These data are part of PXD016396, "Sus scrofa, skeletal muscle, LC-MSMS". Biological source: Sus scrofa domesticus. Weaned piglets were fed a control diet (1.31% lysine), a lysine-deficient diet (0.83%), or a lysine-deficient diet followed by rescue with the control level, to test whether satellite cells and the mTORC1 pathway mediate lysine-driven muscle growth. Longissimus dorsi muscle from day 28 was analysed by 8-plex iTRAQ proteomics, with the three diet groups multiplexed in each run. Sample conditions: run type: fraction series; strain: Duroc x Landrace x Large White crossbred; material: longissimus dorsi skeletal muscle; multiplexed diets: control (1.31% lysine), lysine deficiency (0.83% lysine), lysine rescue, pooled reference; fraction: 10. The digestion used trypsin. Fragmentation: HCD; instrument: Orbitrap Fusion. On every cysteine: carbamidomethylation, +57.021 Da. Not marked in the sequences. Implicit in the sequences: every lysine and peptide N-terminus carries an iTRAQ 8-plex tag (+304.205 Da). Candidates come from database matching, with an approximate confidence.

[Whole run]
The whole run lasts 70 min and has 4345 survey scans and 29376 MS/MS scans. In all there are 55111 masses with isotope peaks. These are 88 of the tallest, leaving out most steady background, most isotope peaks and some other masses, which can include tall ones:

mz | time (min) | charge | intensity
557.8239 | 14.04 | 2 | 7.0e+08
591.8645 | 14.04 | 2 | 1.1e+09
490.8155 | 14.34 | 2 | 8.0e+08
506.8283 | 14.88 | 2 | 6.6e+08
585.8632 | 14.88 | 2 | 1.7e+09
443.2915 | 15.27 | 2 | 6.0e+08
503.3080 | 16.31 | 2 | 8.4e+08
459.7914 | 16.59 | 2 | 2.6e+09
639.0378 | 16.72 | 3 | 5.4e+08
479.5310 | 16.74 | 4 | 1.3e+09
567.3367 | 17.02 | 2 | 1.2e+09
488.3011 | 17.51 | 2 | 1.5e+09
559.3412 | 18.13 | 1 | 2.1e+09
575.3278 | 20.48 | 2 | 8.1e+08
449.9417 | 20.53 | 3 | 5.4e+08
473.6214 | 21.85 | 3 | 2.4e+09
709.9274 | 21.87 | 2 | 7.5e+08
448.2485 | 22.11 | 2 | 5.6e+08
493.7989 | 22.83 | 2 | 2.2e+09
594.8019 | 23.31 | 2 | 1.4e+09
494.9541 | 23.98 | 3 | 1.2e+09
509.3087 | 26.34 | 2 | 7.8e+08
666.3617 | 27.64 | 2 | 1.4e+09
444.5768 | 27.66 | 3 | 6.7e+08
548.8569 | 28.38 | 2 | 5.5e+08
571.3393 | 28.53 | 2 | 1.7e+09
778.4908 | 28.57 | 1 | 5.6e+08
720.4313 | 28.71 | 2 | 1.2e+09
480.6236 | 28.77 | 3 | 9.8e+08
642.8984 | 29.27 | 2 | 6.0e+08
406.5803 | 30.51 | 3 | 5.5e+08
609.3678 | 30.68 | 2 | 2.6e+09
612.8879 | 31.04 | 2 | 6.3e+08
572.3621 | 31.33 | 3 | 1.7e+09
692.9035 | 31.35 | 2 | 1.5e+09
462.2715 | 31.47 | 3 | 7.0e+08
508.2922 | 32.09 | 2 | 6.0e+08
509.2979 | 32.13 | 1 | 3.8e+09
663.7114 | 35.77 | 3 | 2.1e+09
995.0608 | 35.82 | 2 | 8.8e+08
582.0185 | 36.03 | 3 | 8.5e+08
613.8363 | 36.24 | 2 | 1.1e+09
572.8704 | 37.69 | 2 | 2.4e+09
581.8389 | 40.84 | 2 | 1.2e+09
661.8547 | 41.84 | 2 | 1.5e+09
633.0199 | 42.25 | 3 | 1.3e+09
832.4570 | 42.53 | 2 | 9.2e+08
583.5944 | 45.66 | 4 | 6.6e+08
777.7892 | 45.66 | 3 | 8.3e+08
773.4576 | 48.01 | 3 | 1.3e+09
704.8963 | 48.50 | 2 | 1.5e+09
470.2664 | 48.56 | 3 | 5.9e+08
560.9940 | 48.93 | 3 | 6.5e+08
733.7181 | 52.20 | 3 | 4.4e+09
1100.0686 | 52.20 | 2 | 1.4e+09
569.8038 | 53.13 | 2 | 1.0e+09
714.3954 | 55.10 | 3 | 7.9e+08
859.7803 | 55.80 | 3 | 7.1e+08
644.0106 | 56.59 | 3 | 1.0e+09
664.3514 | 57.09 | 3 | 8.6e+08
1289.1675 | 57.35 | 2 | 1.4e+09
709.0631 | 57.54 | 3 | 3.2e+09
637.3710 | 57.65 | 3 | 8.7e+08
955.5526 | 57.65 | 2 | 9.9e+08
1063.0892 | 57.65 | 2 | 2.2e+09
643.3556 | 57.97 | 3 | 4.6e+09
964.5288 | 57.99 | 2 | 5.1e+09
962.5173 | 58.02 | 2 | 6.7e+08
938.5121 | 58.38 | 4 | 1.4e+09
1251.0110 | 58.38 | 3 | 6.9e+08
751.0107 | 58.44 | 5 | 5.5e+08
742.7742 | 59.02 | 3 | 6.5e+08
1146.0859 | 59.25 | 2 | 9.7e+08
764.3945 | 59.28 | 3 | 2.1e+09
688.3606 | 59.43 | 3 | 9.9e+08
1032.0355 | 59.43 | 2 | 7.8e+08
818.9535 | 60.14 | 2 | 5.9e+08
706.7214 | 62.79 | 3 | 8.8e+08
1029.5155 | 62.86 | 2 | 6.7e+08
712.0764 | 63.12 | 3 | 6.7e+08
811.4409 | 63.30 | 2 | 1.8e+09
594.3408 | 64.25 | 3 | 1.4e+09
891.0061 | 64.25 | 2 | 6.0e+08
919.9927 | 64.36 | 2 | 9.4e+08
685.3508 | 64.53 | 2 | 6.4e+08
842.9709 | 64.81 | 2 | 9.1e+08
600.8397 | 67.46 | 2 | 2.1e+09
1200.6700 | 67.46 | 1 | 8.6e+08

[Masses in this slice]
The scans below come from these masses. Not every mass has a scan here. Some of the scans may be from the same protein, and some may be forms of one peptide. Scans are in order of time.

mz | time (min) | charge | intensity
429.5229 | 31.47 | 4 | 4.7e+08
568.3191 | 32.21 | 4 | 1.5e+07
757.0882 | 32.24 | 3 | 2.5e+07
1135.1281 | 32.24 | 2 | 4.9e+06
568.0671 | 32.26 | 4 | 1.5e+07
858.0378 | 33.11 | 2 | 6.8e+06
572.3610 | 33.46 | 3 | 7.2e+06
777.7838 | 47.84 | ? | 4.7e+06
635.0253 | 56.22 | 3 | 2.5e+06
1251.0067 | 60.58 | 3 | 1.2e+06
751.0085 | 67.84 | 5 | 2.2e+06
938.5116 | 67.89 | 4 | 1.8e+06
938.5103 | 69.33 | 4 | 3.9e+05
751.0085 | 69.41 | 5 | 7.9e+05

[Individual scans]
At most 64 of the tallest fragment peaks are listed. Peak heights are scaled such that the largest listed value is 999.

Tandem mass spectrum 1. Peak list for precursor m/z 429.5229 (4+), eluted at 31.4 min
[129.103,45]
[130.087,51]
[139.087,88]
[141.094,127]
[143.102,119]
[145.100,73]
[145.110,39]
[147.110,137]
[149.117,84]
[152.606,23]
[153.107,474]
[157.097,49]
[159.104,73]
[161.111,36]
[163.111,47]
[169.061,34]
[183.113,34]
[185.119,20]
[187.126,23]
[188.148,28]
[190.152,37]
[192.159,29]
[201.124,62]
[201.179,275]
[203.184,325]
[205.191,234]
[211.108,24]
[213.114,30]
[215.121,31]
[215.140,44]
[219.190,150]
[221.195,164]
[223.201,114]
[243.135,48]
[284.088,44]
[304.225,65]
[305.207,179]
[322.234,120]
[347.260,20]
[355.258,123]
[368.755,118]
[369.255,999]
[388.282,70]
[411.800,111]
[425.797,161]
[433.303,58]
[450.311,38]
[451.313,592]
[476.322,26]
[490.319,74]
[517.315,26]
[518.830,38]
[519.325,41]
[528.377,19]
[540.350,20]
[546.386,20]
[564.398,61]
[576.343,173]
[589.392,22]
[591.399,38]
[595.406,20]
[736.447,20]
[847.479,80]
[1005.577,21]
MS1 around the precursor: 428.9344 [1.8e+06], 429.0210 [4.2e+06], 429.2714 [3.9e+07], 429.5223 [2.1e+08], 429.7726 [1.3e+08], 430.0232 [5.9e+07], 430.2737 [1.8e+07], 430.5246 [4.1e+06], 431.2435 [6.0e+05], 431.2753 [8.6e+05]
Putative IDs:
#1 KLEGDLK | outside chance
#2 KLEGDIK | outside chance
#3 KIEGDLK | outside chance
Leucine and isoleucine cannot be told apart here.
Source protein: Myosin-1 (MYH1, Q9TV61) (or a close relative)
Peaks accounted for, taking the likeliest candidate: 305.207 [intact tag] | 369.255 [b1^2] | 425.797 [b2^2] | 433.303 [y1-H2O] | 451.313 [y1] | 490.319 [b3^2] | 518.830 [b4^2] | 546.386 [y2-H2O] | 564.398 [y2] | 576.343 [b5^2] | 736.447 [y4] | 847.479 [y5-H2O]

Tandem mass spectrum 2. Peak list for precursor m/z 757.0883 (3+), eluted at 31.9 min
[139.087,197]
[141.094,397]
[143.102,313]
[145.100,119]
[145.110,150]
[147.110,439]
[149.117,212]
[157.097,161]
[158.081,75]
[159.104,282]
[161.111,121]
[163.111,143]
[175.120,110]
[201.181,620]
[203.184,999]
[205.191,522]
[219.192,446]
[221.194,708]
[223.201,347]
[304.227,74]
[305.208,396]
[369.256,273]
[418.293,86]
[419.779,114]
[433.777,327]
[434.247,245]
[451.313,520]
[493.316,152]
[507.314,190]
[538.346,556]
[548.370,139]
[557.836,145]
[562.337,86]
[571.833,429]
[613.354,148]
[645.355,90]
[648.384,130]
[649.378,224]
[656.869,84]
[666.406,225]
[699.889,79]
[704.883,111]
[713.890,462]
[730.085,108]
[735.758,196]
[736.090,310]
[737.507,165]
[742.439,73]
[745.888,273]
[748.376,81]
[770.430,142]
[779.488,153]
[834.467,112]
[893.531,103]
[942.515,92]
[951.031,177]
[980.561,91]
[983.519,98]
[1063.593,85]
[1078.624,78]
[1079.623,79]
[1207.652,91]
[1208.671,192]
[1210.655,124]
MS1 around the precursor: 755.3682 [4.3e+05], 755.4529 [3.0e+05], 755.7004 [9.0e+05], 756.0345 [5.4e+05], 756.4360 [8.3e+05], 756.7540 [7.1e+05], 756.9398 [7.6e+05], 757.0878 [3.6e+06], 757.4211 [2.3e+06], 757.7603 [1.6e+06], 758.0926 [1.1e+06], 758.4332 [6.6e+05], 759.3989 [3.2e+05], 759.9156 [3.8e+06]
Putative IDs:
#1 KEFEM(ox)SNLQSK | secure
Source protein: Myosin-1 (MYH1, Q9TV61) (or a close relative)
Peaks accounted for: 369.256 [b1^2] | 433.777 [b2^2] | 451.313 [y1] | 507.314 [b3^2] | 538.346 [y2] | 571.833 [b4^2] | 645.355 [b5^2] | 649.378 [y3-NH3] | 666.406 [y3] | 735.758 [prec-CH4SO^3] | 736.090 [prec-CH4SO^3+i] | 737.507 [b1] | 745.888 [b7^2] | 779.488 [y4] | 893.531 [y5] | 980.561 [y6] | 1063.593 [y7-CH4SO]

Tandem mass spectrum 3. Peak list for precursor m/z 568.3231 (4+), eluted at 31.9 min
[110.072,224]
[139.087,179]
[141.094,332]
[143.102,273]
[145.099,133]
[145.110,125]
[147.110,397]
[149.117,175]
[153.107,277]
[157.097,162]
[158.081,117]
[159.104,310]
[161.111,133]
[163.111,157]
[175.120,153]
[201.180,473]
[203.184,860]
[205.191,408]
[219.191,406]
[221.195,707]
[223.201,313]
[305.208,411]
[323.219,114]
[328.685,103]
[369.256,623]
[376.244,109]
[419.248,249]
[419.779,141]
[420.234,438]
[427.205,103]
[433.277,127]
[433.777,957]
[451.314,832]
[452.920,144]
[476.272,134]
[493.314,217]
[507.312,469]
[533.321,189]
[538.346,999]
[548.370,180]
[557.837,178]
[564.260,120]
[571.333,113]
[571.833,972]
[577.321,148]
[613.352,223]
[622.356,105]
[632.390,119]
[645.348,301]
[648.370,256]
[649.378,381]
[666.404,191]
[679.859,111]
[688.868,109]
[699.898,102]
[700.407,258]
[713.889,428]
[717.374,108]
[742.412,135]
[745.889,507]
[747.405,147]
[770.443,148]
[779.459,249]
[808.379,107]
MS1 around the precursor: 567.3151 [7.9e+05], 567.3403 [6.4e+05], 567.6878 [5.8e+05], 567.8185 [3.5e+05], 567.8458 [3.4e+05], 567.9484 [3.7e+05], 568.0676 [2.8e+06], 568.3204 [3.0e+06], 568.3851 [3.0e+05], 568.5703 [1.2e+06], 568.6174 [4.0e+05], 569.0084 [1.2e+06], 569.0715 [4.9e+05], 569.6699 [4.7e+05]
Putative IDs:
#1 KEFEM(ox)SNLQSK isolated at M+1 | secure
Source protein: Myosin-1 (MYH1, Q9TV61) (or a close relative)
Peaks accounted for: 305.208 [intact tag] | 369.256 [b1^2] | 433.777 [b2^2] | 451.314 [y1] | 507.312 [b3^2] | 538.346 [y2] | 571.833 [b4^2] | 645.348 [b5^2] | 649.378 [y3-NH3] | 666.404 [y3] | 679.859 [b6-H2O^2] | 688.868 [b6^2] | 745.889 [b7^2]

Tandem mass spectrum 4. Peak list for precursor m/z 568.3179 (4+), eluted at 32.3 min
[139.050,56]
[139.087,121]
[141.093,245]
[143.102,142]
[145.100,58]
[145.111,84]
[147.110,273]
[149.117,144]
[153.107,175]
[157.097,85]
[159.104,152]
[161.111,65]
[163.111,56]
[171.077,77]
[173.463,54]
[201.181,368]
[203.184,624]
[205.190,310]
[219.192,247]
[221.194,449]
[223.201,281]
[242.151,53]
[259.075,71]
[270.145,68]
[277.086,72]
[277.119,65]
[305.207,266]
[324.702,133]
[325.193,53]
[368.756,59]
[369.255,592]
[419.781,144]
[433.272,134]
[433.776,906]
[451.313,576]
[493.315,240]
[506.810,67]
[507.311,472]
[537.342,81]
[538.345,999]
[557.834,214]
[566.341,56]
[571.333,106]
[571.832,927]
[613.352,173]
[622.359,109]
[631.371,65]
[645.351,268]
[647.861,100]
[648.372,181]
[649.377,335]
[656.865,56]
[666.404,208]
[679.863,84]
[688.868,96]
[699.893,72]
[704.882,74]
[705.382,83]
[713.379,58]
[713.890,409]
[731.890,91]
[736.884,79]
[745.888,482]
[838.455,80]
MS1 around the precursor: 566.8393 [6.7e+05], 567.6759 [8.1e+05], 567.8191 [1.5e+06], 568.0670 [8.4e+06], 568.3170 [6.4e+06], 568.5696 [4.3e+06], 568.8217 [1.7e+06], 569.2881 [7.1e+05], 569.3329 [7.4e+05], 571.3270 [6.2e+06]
Putative IDs:
#1 KEFEM(ox)SNLQSK isolated at M+1 | secure
Source protein: Myosin-1 (MYH1, Q9TV61) (or a close relative)
Peaks accounted for: 324.702 [y3-H2O^2] | 325.193 [y3-NH3^2] | 369.255 [b1^2] | 433.776 [b2^2] | 451.313 [y1] | 507.311 [b3^2] | 538.345 [y2] | 571.832 [b4^2] | 645.351 [b5^2] | 649.377 [y3-NH3] | 666.404 [y3] | 679.863 [b6-H2O^2] | 688.868 [b6^2] | 736.884 [b7-H2O^2] | 745.888 [b7^2]

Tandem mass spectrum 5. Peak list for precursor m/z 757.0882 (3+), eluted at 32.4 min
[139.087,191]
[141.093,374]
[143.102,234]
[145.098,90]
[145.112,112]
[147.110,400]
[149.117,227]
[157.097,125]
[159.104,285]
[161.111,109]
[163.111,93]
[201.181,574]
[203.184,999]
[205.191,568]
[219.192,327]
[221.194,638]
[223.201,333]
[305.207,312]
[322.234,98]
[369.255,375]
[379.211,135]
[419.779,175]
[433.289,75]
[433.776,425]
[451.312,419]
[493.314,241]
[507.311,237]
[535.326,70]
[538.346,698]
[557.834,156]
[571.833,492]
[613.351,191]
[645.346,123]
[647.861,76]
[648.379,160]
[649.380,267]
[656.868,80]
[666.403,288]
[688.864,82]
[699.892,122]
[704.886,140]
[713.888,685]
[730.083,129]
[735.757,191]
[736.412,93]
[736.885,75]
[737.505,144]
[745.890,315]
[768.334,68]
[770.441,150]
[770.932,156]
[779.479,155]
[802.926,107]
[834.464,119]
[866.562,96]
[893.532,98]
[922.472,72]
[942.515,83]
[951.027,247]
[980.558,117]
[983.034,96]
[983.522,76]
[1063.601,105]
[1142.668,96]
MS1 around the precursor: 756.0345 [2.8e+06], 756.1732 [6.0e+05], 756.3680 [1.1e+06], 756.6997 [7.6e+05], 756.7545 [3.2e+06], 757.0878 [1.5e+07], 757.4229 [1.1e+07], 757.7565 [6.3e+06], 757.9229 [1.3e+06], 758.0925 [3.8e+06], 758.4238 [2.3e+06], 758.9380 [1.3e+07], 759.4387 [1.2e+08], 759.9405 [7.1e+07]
Same precursor as scan 2. The peaks in common include scan 2's b5^2, b7^2, y1, y2, y3, y4, y5 and y6.
Putative IDs:
#1 KEFEM(ox)SNLQSK | secure
Source protein: Myosin-1 (MYH1, Q9TV61) (or a close relative)
Peaks accounted for: 369.255 [b1^2] | 433.776 [b2^2] | 451.312 [y1] | 507.311 [b3^2] | 538.346 [y2] | 571.833 [b4^2] | 645.346 [b5^2] | 649.380 [y3-NH3] | 666.403 [y3] | 688.864 [b6^2] | 735.757 [prec-CH4SO^3] | 736.885 [b7-H2O^2] | 737.505 [b1] | 745.890 [b7^2] | 779.479 [y4] | 866.562 [b2] | 893.532 [y5] | 980.558 [y6] | 1063.601 [y7-CH4SO] | 1142.668 [b4]

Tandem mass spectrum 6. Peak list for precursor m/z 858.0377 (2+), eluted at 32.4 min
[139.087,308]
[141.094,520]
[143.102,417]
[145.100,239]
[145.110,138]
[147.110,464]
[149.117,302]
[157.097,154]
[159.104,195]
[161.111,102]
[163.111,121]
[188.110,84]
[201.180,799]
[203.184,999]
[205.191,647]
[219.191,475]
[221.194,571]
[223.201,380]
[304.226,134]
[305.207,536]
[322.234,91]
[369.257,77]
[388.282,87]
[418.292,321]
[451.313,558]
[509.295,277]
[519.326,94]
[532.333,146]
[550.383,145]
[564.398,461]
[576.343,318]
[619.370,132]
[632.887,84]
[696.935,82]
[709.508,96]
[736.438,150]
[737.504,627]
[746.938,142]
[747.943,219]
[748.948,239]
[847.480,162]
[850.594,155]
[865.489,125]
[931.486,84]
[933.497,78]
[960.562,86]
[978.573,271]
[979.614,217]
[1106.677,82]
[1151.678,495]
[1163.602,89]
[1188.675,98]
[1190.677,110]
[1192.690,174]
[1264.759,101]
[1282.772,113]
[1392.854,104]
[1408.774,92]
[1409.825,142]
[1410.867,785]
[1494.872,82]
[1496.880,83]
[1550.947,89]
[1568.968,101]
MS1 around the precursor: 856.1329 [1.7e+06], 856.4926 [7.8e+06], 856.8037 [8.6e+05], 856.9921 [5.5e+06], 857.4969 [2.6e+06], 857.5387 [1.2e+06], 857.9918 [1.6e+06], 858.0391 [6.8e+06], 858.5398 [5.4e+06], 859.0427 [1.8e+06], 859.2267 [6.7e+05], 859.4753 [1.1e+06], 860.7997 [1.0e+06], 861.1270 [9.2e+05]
Putative IDs:
#1 KLEGDLK | outside chance
#2 KLEGDIK | outside chance
#3 KIEGDLK | outside chance
Leucine and isoleucine cannot be told apart here.
Source protein: Myosin-1 (MYH1, Q9TV61) (or a close relative)
Peaks accounted for, taking the likeliest candidate: 451.313 [y1] | 564.398 [y2] | 576.343 [b5^2] | 632.887 [b6^2] | 709.508 [a1] | 736.438 [y4] | 737.504 [b1] | 847.480 [y5-H2O] | 850.594 [b2] | 865.489 [y5] | 960.562 [y6-H2O] | 978.573 [y6] | 979.614 [b3] | 1151.678 [b5] | 1264.759 [b6]

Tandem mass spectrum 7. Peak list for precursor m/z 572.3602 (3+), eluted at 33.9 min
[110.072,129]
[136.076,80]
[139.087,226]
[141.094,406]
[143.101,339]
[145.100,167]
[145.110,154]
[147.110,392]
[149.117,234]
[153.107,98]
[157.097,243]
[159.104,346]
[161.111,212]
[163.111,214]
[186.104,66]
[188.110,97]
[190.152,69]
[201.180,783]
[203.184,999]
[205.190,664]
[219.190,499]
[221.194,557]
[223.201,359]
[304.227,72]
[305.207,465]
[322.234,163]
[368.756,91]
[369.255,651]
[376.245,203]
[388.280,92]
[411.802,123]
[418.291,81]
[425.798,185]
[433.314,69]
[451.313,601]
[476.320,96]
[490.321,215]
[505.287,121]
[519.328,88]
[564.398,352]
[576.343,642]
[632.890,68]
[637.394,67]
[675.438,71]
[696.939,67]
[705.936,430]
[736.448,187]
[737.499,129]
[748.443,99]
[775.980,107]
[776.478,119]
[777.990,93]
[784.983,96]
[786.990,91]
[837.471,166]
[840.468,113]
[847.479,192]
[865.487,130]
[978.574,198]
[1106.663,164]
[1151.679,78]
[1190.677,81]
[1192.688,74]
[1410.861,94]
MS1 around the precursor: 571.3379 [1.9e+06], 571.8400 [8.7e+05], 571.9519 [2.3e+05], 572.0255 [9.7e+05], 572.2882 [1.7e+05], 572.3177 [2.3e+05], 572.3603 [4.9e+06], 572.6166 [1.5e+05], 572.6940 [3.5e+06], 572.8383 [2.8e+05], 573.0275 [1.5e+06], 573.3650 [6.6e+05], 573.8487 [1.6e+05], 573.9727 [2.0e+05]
Putative IDs:
#1 KLEGDLK | outside chance
#2 KLEGDIK | outside chance
#3 KIEGDLK | outside chance
Leucine and isoleucine cannot be told apart here.
Source protein: Myosin-1 (MYH1, Q9TV61) (or a close relative)
Peaks accounted for, taking the likeliest candidate: 369.255 [b1^2] | 425.798 [b2^2] | 451.313 [y1] | 490.321 [b3^2] | 564.398 [y2] | 576.343 [b5^2] | 632.890 [b6^2] | 736.448 [y4] | 737.499 [b1] | 847.479 [y5-H2O] | 865.487 [y5] | 978.574 [y6] | 1151.679 [b5]

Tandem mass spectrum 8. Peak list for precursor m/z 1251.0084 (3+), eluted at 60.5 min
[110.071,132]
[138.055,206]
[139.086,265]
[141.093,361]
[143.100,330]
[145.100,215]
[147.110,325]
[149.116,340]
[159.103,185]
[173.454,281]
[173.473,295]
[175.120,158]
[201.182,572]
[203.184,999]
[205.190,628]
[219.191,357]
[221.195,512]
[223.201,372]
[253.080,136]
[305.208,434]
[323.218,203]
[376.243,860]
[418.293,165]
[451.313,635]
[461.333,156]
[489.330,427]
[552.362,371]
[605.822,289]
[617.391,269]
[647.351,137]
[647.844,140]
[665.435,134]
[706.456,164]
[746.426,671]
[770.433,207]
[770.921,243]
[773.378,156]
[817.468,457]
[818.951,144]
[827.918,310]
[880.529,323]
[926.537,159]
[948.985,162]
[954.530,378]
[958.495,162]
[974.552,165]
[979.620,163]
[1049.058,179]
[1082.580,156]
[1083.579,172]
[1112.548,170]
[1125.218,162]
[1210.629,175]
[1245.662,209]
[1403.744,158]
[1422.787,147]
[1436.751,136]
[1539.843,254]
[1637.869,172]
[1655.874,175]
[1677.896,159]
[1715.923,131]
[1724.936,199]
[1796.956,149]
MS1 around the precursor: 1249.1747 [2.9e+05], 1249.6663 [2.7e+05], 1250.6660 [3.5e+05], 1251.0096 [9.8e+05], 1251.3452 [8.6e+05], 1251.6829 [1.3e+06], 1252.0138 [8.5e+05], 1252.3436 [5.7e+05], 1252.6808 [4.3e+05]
Putative IDs:
#1 ALQEAHQQTLDDLQAEEDKVNTLTK | secure
Source protein: Myosin-1 (MYH1, Q9TV61) (or a close relative)
Peaks accounted for: 110.071 [imm. H] | 305.208 [intact tag] | 376.243 [b1] | 451.313 [y1] | 461.333 [a2] | 489.330 [b2] | 552.362 [y2] | 605.822 [b8^2] | 617.391 [b3] | 647.351 [b9-H2O^2] | 647.844 [b9-NH3^2] | 665.435 [y3] | 706.456 [y7^2] | 746.426 [b4] | 817.468 [b5] | 827.918 [b12^2] | 880.529 [y5] | 954.530 [b6] | 979.620 [y6] | 1082.580 [b7] | 1083.579 [b7+i] | 1210.629 [b8]

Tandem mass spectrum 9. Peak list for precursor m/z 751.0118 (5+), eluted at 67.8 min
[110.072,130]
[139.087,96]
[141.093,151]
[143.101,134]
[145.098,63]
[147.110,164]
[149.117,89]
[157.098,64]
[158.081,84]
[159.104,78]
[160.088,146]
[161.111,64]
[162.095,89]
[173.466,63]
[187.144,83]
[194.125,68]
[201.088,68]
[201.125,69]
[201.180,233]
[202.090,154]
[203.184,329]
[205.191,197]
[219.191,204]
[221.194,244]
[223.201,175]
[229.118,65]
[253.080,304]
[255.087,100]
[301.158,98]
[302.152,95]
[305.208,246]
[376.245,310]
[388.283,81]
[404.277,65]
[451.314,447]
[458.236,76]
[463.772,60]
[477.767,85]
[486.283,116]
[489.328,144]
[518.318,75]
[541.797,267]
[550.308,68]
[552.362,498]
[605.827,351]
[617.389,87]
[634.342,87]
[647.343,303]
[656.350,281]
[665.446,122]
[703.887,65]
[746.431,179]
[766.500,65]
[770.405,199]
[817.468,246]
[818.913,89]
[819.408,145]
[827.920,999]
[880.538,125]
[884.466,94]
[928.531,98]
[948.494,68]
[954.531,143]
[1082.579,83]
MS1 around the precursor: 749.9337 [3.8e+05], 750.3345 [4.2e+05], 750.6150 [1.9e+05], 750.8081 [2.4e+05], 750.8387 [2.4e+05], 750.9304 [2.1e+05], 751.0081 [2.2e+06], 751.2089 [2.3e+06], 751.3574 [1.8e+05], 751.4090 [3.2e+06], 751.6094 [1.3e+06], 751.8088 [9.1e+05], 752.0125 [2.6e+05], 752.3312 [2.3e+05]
The same neutral mass as scan 8, in a different charge state, but 7 min later. The peaks in common include that scan's b6, b7, b8^2, b12^2, y1, y2, y3 and y5.
Putative IDs:
#1 ALQEAHQQTLDDLQAEEDKVNTLTK | secure
Source protein: Myosin-1 (MYH1, Q9TV61) (or a close relative)
Peaks accounted for: 110.072 [imm. H] | 201.088 [EA internal] | 229.118 [LD internal] | 376.245 [b1] | 451.314 [y1] | 477.767 [b6^2] | 489.328 [b2] | 541.797 [b7^2] | 552.362 [y2] | 605.827 [b8^2] | 617.389 [b3] | 647.343 [b9-H2O^2] | 656.350 [b9^2] | 665.446 [y3] | 703.887 [b10-H2O^2] | 746.431 [b4] | 766.500 [y4] | 770.405 [b11^2] | 817.468 [b5] | 818.913 [b12-H2O^2] | 819.408 [b12-NH3^2] | 827.920 [b12^2] | 880.538 [y5] | 884.466 [b13^2] | 928.531 [y11^2] | 948.494 [b14^2] | 954.531 [b6] | 1082.579 [b7]

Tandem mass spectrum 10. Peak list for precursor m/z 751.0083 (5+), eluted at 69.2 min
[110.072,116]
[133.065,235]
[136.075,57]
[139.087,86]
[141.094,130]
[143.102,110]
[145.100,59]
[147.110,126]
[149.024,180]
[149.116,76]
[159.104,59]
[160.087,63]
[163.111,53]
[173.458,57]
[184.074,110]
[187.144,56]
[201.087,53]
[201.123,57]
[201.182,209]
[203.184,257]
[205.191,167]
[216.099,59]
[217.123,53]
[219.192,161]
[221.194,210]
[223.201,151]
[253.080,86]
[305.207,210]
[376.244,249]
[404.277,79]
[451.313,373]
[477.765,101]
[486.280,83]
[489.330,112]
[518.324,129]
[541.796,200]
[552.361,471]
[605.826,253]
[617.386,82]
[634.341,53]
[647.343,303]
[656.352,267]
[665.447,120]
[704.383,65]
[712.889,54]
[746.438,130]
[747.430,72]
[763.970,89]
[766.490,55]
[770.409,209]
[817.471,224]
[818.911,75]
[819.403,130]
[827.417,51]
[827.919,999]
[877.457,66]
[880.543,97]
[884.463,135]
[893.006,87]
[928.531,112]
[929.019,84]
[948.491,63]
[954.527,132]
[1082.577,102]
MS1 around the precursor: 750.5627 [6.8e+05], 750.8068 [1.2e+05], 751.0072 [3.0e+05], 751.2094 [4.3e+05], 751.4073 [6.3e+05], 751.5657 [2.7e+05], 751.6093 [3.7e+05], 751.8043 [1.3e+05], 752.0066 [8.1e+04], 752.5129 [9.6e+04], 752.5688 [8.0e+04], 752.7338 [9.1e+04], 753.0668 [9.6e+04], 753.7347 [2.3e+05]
Same neutral mass as scan 8, at another charge, but 9 min later. Recurring here: scan 8's b6, b7, b8^2, b12^2, y1, y2, y3 and y5.
Putative IDs:
#1 ALQEAHQQTLDDLQAEEDKVNTLTK | secure
Source protein: Myosin-1 (MYH1, Q9TV61) (or a close relative)
Peaks accounted for: 110.072 [imm. H] | 201.087 [EA internal] | 216.099 [NT internal] | 376.244 [b1] | 451.313 [y1] | 477.765 [b6^2] | 489.330 [b2] | 541.796 [b7^2] | 552.361 [y2] | 605.826 [b8^2] | 617.386 [b3] | 647.343 [b9-H2O^2] | 656.352 [b9^2] | 665.447 [y3] | 704.383 [b10-NH3^2] | 712.889 [b10^2] | 746.438 [b4] | 763.970 [y8^2] | 766.490 [y4] | 770.409 [b11^2] | 817.471 [b5] | 818.911 [b12-H2O^2] | 819.403 [b12-NH3^2] | 827.919 [b12^2] | 880.543 [y5] | 884.463 [b13^2] | 893.006 [y10^2] | 928.531 [y11^2] | 948.491 [b14^2] | 954.527 [b6] | 1082.577 [b7]

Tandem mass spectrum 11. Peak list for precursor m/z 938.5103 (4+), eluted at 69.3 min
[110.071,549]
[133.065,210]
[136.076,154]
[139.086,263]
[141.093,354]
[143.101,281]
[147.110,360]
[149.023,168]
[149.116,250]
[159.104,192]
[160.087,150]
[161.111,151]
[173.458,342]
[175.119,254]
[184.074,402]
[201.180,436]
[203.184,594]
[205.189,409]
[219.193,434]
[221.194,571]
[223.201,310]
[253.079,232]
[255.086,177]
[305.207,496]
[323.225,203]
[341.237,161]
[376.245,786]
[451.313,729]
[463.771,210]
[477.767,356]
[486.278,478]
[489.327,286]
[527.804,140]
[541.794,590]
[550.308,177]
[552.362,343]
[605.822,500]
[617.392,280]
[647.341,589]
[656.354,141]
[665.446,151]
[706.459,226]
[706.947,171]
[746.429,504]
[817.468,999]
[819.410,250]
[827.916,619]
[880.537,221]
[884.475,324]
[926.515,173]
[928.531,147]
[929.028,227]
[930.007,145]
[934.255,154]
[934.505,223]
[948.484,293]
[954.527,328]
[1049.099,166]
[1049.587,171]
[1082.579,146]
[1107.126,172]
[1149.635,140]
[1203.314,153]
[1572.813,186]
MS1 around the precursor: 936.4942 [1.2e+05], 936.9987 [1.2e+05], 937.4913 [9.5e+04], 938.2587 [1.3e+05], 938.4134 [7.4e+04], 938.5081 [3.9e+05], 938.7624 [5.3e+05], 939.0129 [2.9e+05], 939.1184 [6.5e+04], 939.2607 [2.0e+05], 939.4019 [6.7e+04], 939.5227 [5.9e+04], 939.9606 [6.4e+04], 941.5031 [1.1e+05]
Same neutral mass as scan 10, in a different charge state and at about the same time. Shared peaks include that scan's b9^2, b12^2, b14^2, y1, y2, y3, y5 and y11^2.
Putative IDs:
#1 ALQEAHQQTLDDLQAEEDKVNTLTK | secure
Source protein: Myosin-1 (MYH1, Q9TV61) (or a close relative)
Peaks accounted for: 110.071 [imm. H] | 376.245 [b1] | 451.313 [y1] | 477.767 [b6^2] | 489.327 [b2] | 541.794 [b7^2] | 552.362 [y2] | 605.822 [b8^2] | 617.392 [b3] | 647.341 [b9-H2O^2] | 656.354 [b9^2] | 665.446 [y3] | 706.459 [y7^2] | 746.429 [b4] | 817.468 [b5] | 819.410 [b12-NH3^2] | 827.916 [b12^2] | 880.537 [y5] | 928.531 [y11^2] | 929.028 [y11^2+i] | 934.255 [prec-NH3^4] | 934.505 [prec-NH3^4+i] | 948.484 [b14^2] | 954.527 [b6] | 1049.099 [y13^2] | 1082.579 [b7]

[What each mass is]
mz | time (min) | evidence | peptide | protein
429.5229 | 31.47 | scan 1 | KLEGDLK (I or L uncertain) | MYH1 (or a close relative)
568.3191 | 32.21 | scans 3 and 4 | KEFEM(ox)SNLQSK isolated at M+1 | MYH1 (or a close relative)
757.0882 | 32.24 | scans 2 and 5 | KEFEM(ox)SNLQSK | MYH1 (or a close relative)
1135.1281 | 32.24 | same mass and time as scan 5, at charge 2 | KEFEM(ox)SNLQSK | MYH1 (or a close relative)
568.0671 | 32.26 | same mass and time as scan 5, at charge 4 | KEFEM(ox)SNLQSK | MYH1 (or a close relative)
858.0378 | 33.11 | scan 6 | KLEGDLK (I or L uncertain) | MYH1 (or a close relative)
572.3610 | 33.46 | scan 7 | KLEGDLK (I or L uncertain) | MYH1 (or a close relative)
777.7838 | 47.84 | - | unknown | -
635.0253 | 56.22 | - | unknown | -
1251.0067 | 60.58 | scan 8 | ALQEAHQQTLDDLQAEEDKVNTLTK | MYH1 (or a close relative)
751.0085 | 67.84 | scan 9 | ALQEAHQQTLDDLQAEEDKVNTLTK | MYH1 (or a close relative)
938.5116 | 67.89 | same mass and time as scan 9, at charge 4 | ALQEAHQQTLDDLQAEEDKVNTLTK | MYH1 (or a close relative)
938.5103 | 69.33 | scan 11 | ALQEAHQQTLDDLQAEEDKVNTLTK | MYH1 (or a close relative)
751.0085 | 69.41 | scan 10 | ALQEAHQQTLDDLQAEEDKVNTLTK | MYH1 (or a close relative)

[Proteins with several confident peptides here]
- Scans 1, 2, 3, 4, 5, 6, 7, 8, 9, 10 and 11: 3 peptides of Myosin-1 (MYH1, Q9TV61). These scans cover residues 1002-1026, 1058-1064 and 1087-1097 of its 1939 residues. Each could also come from a close relative.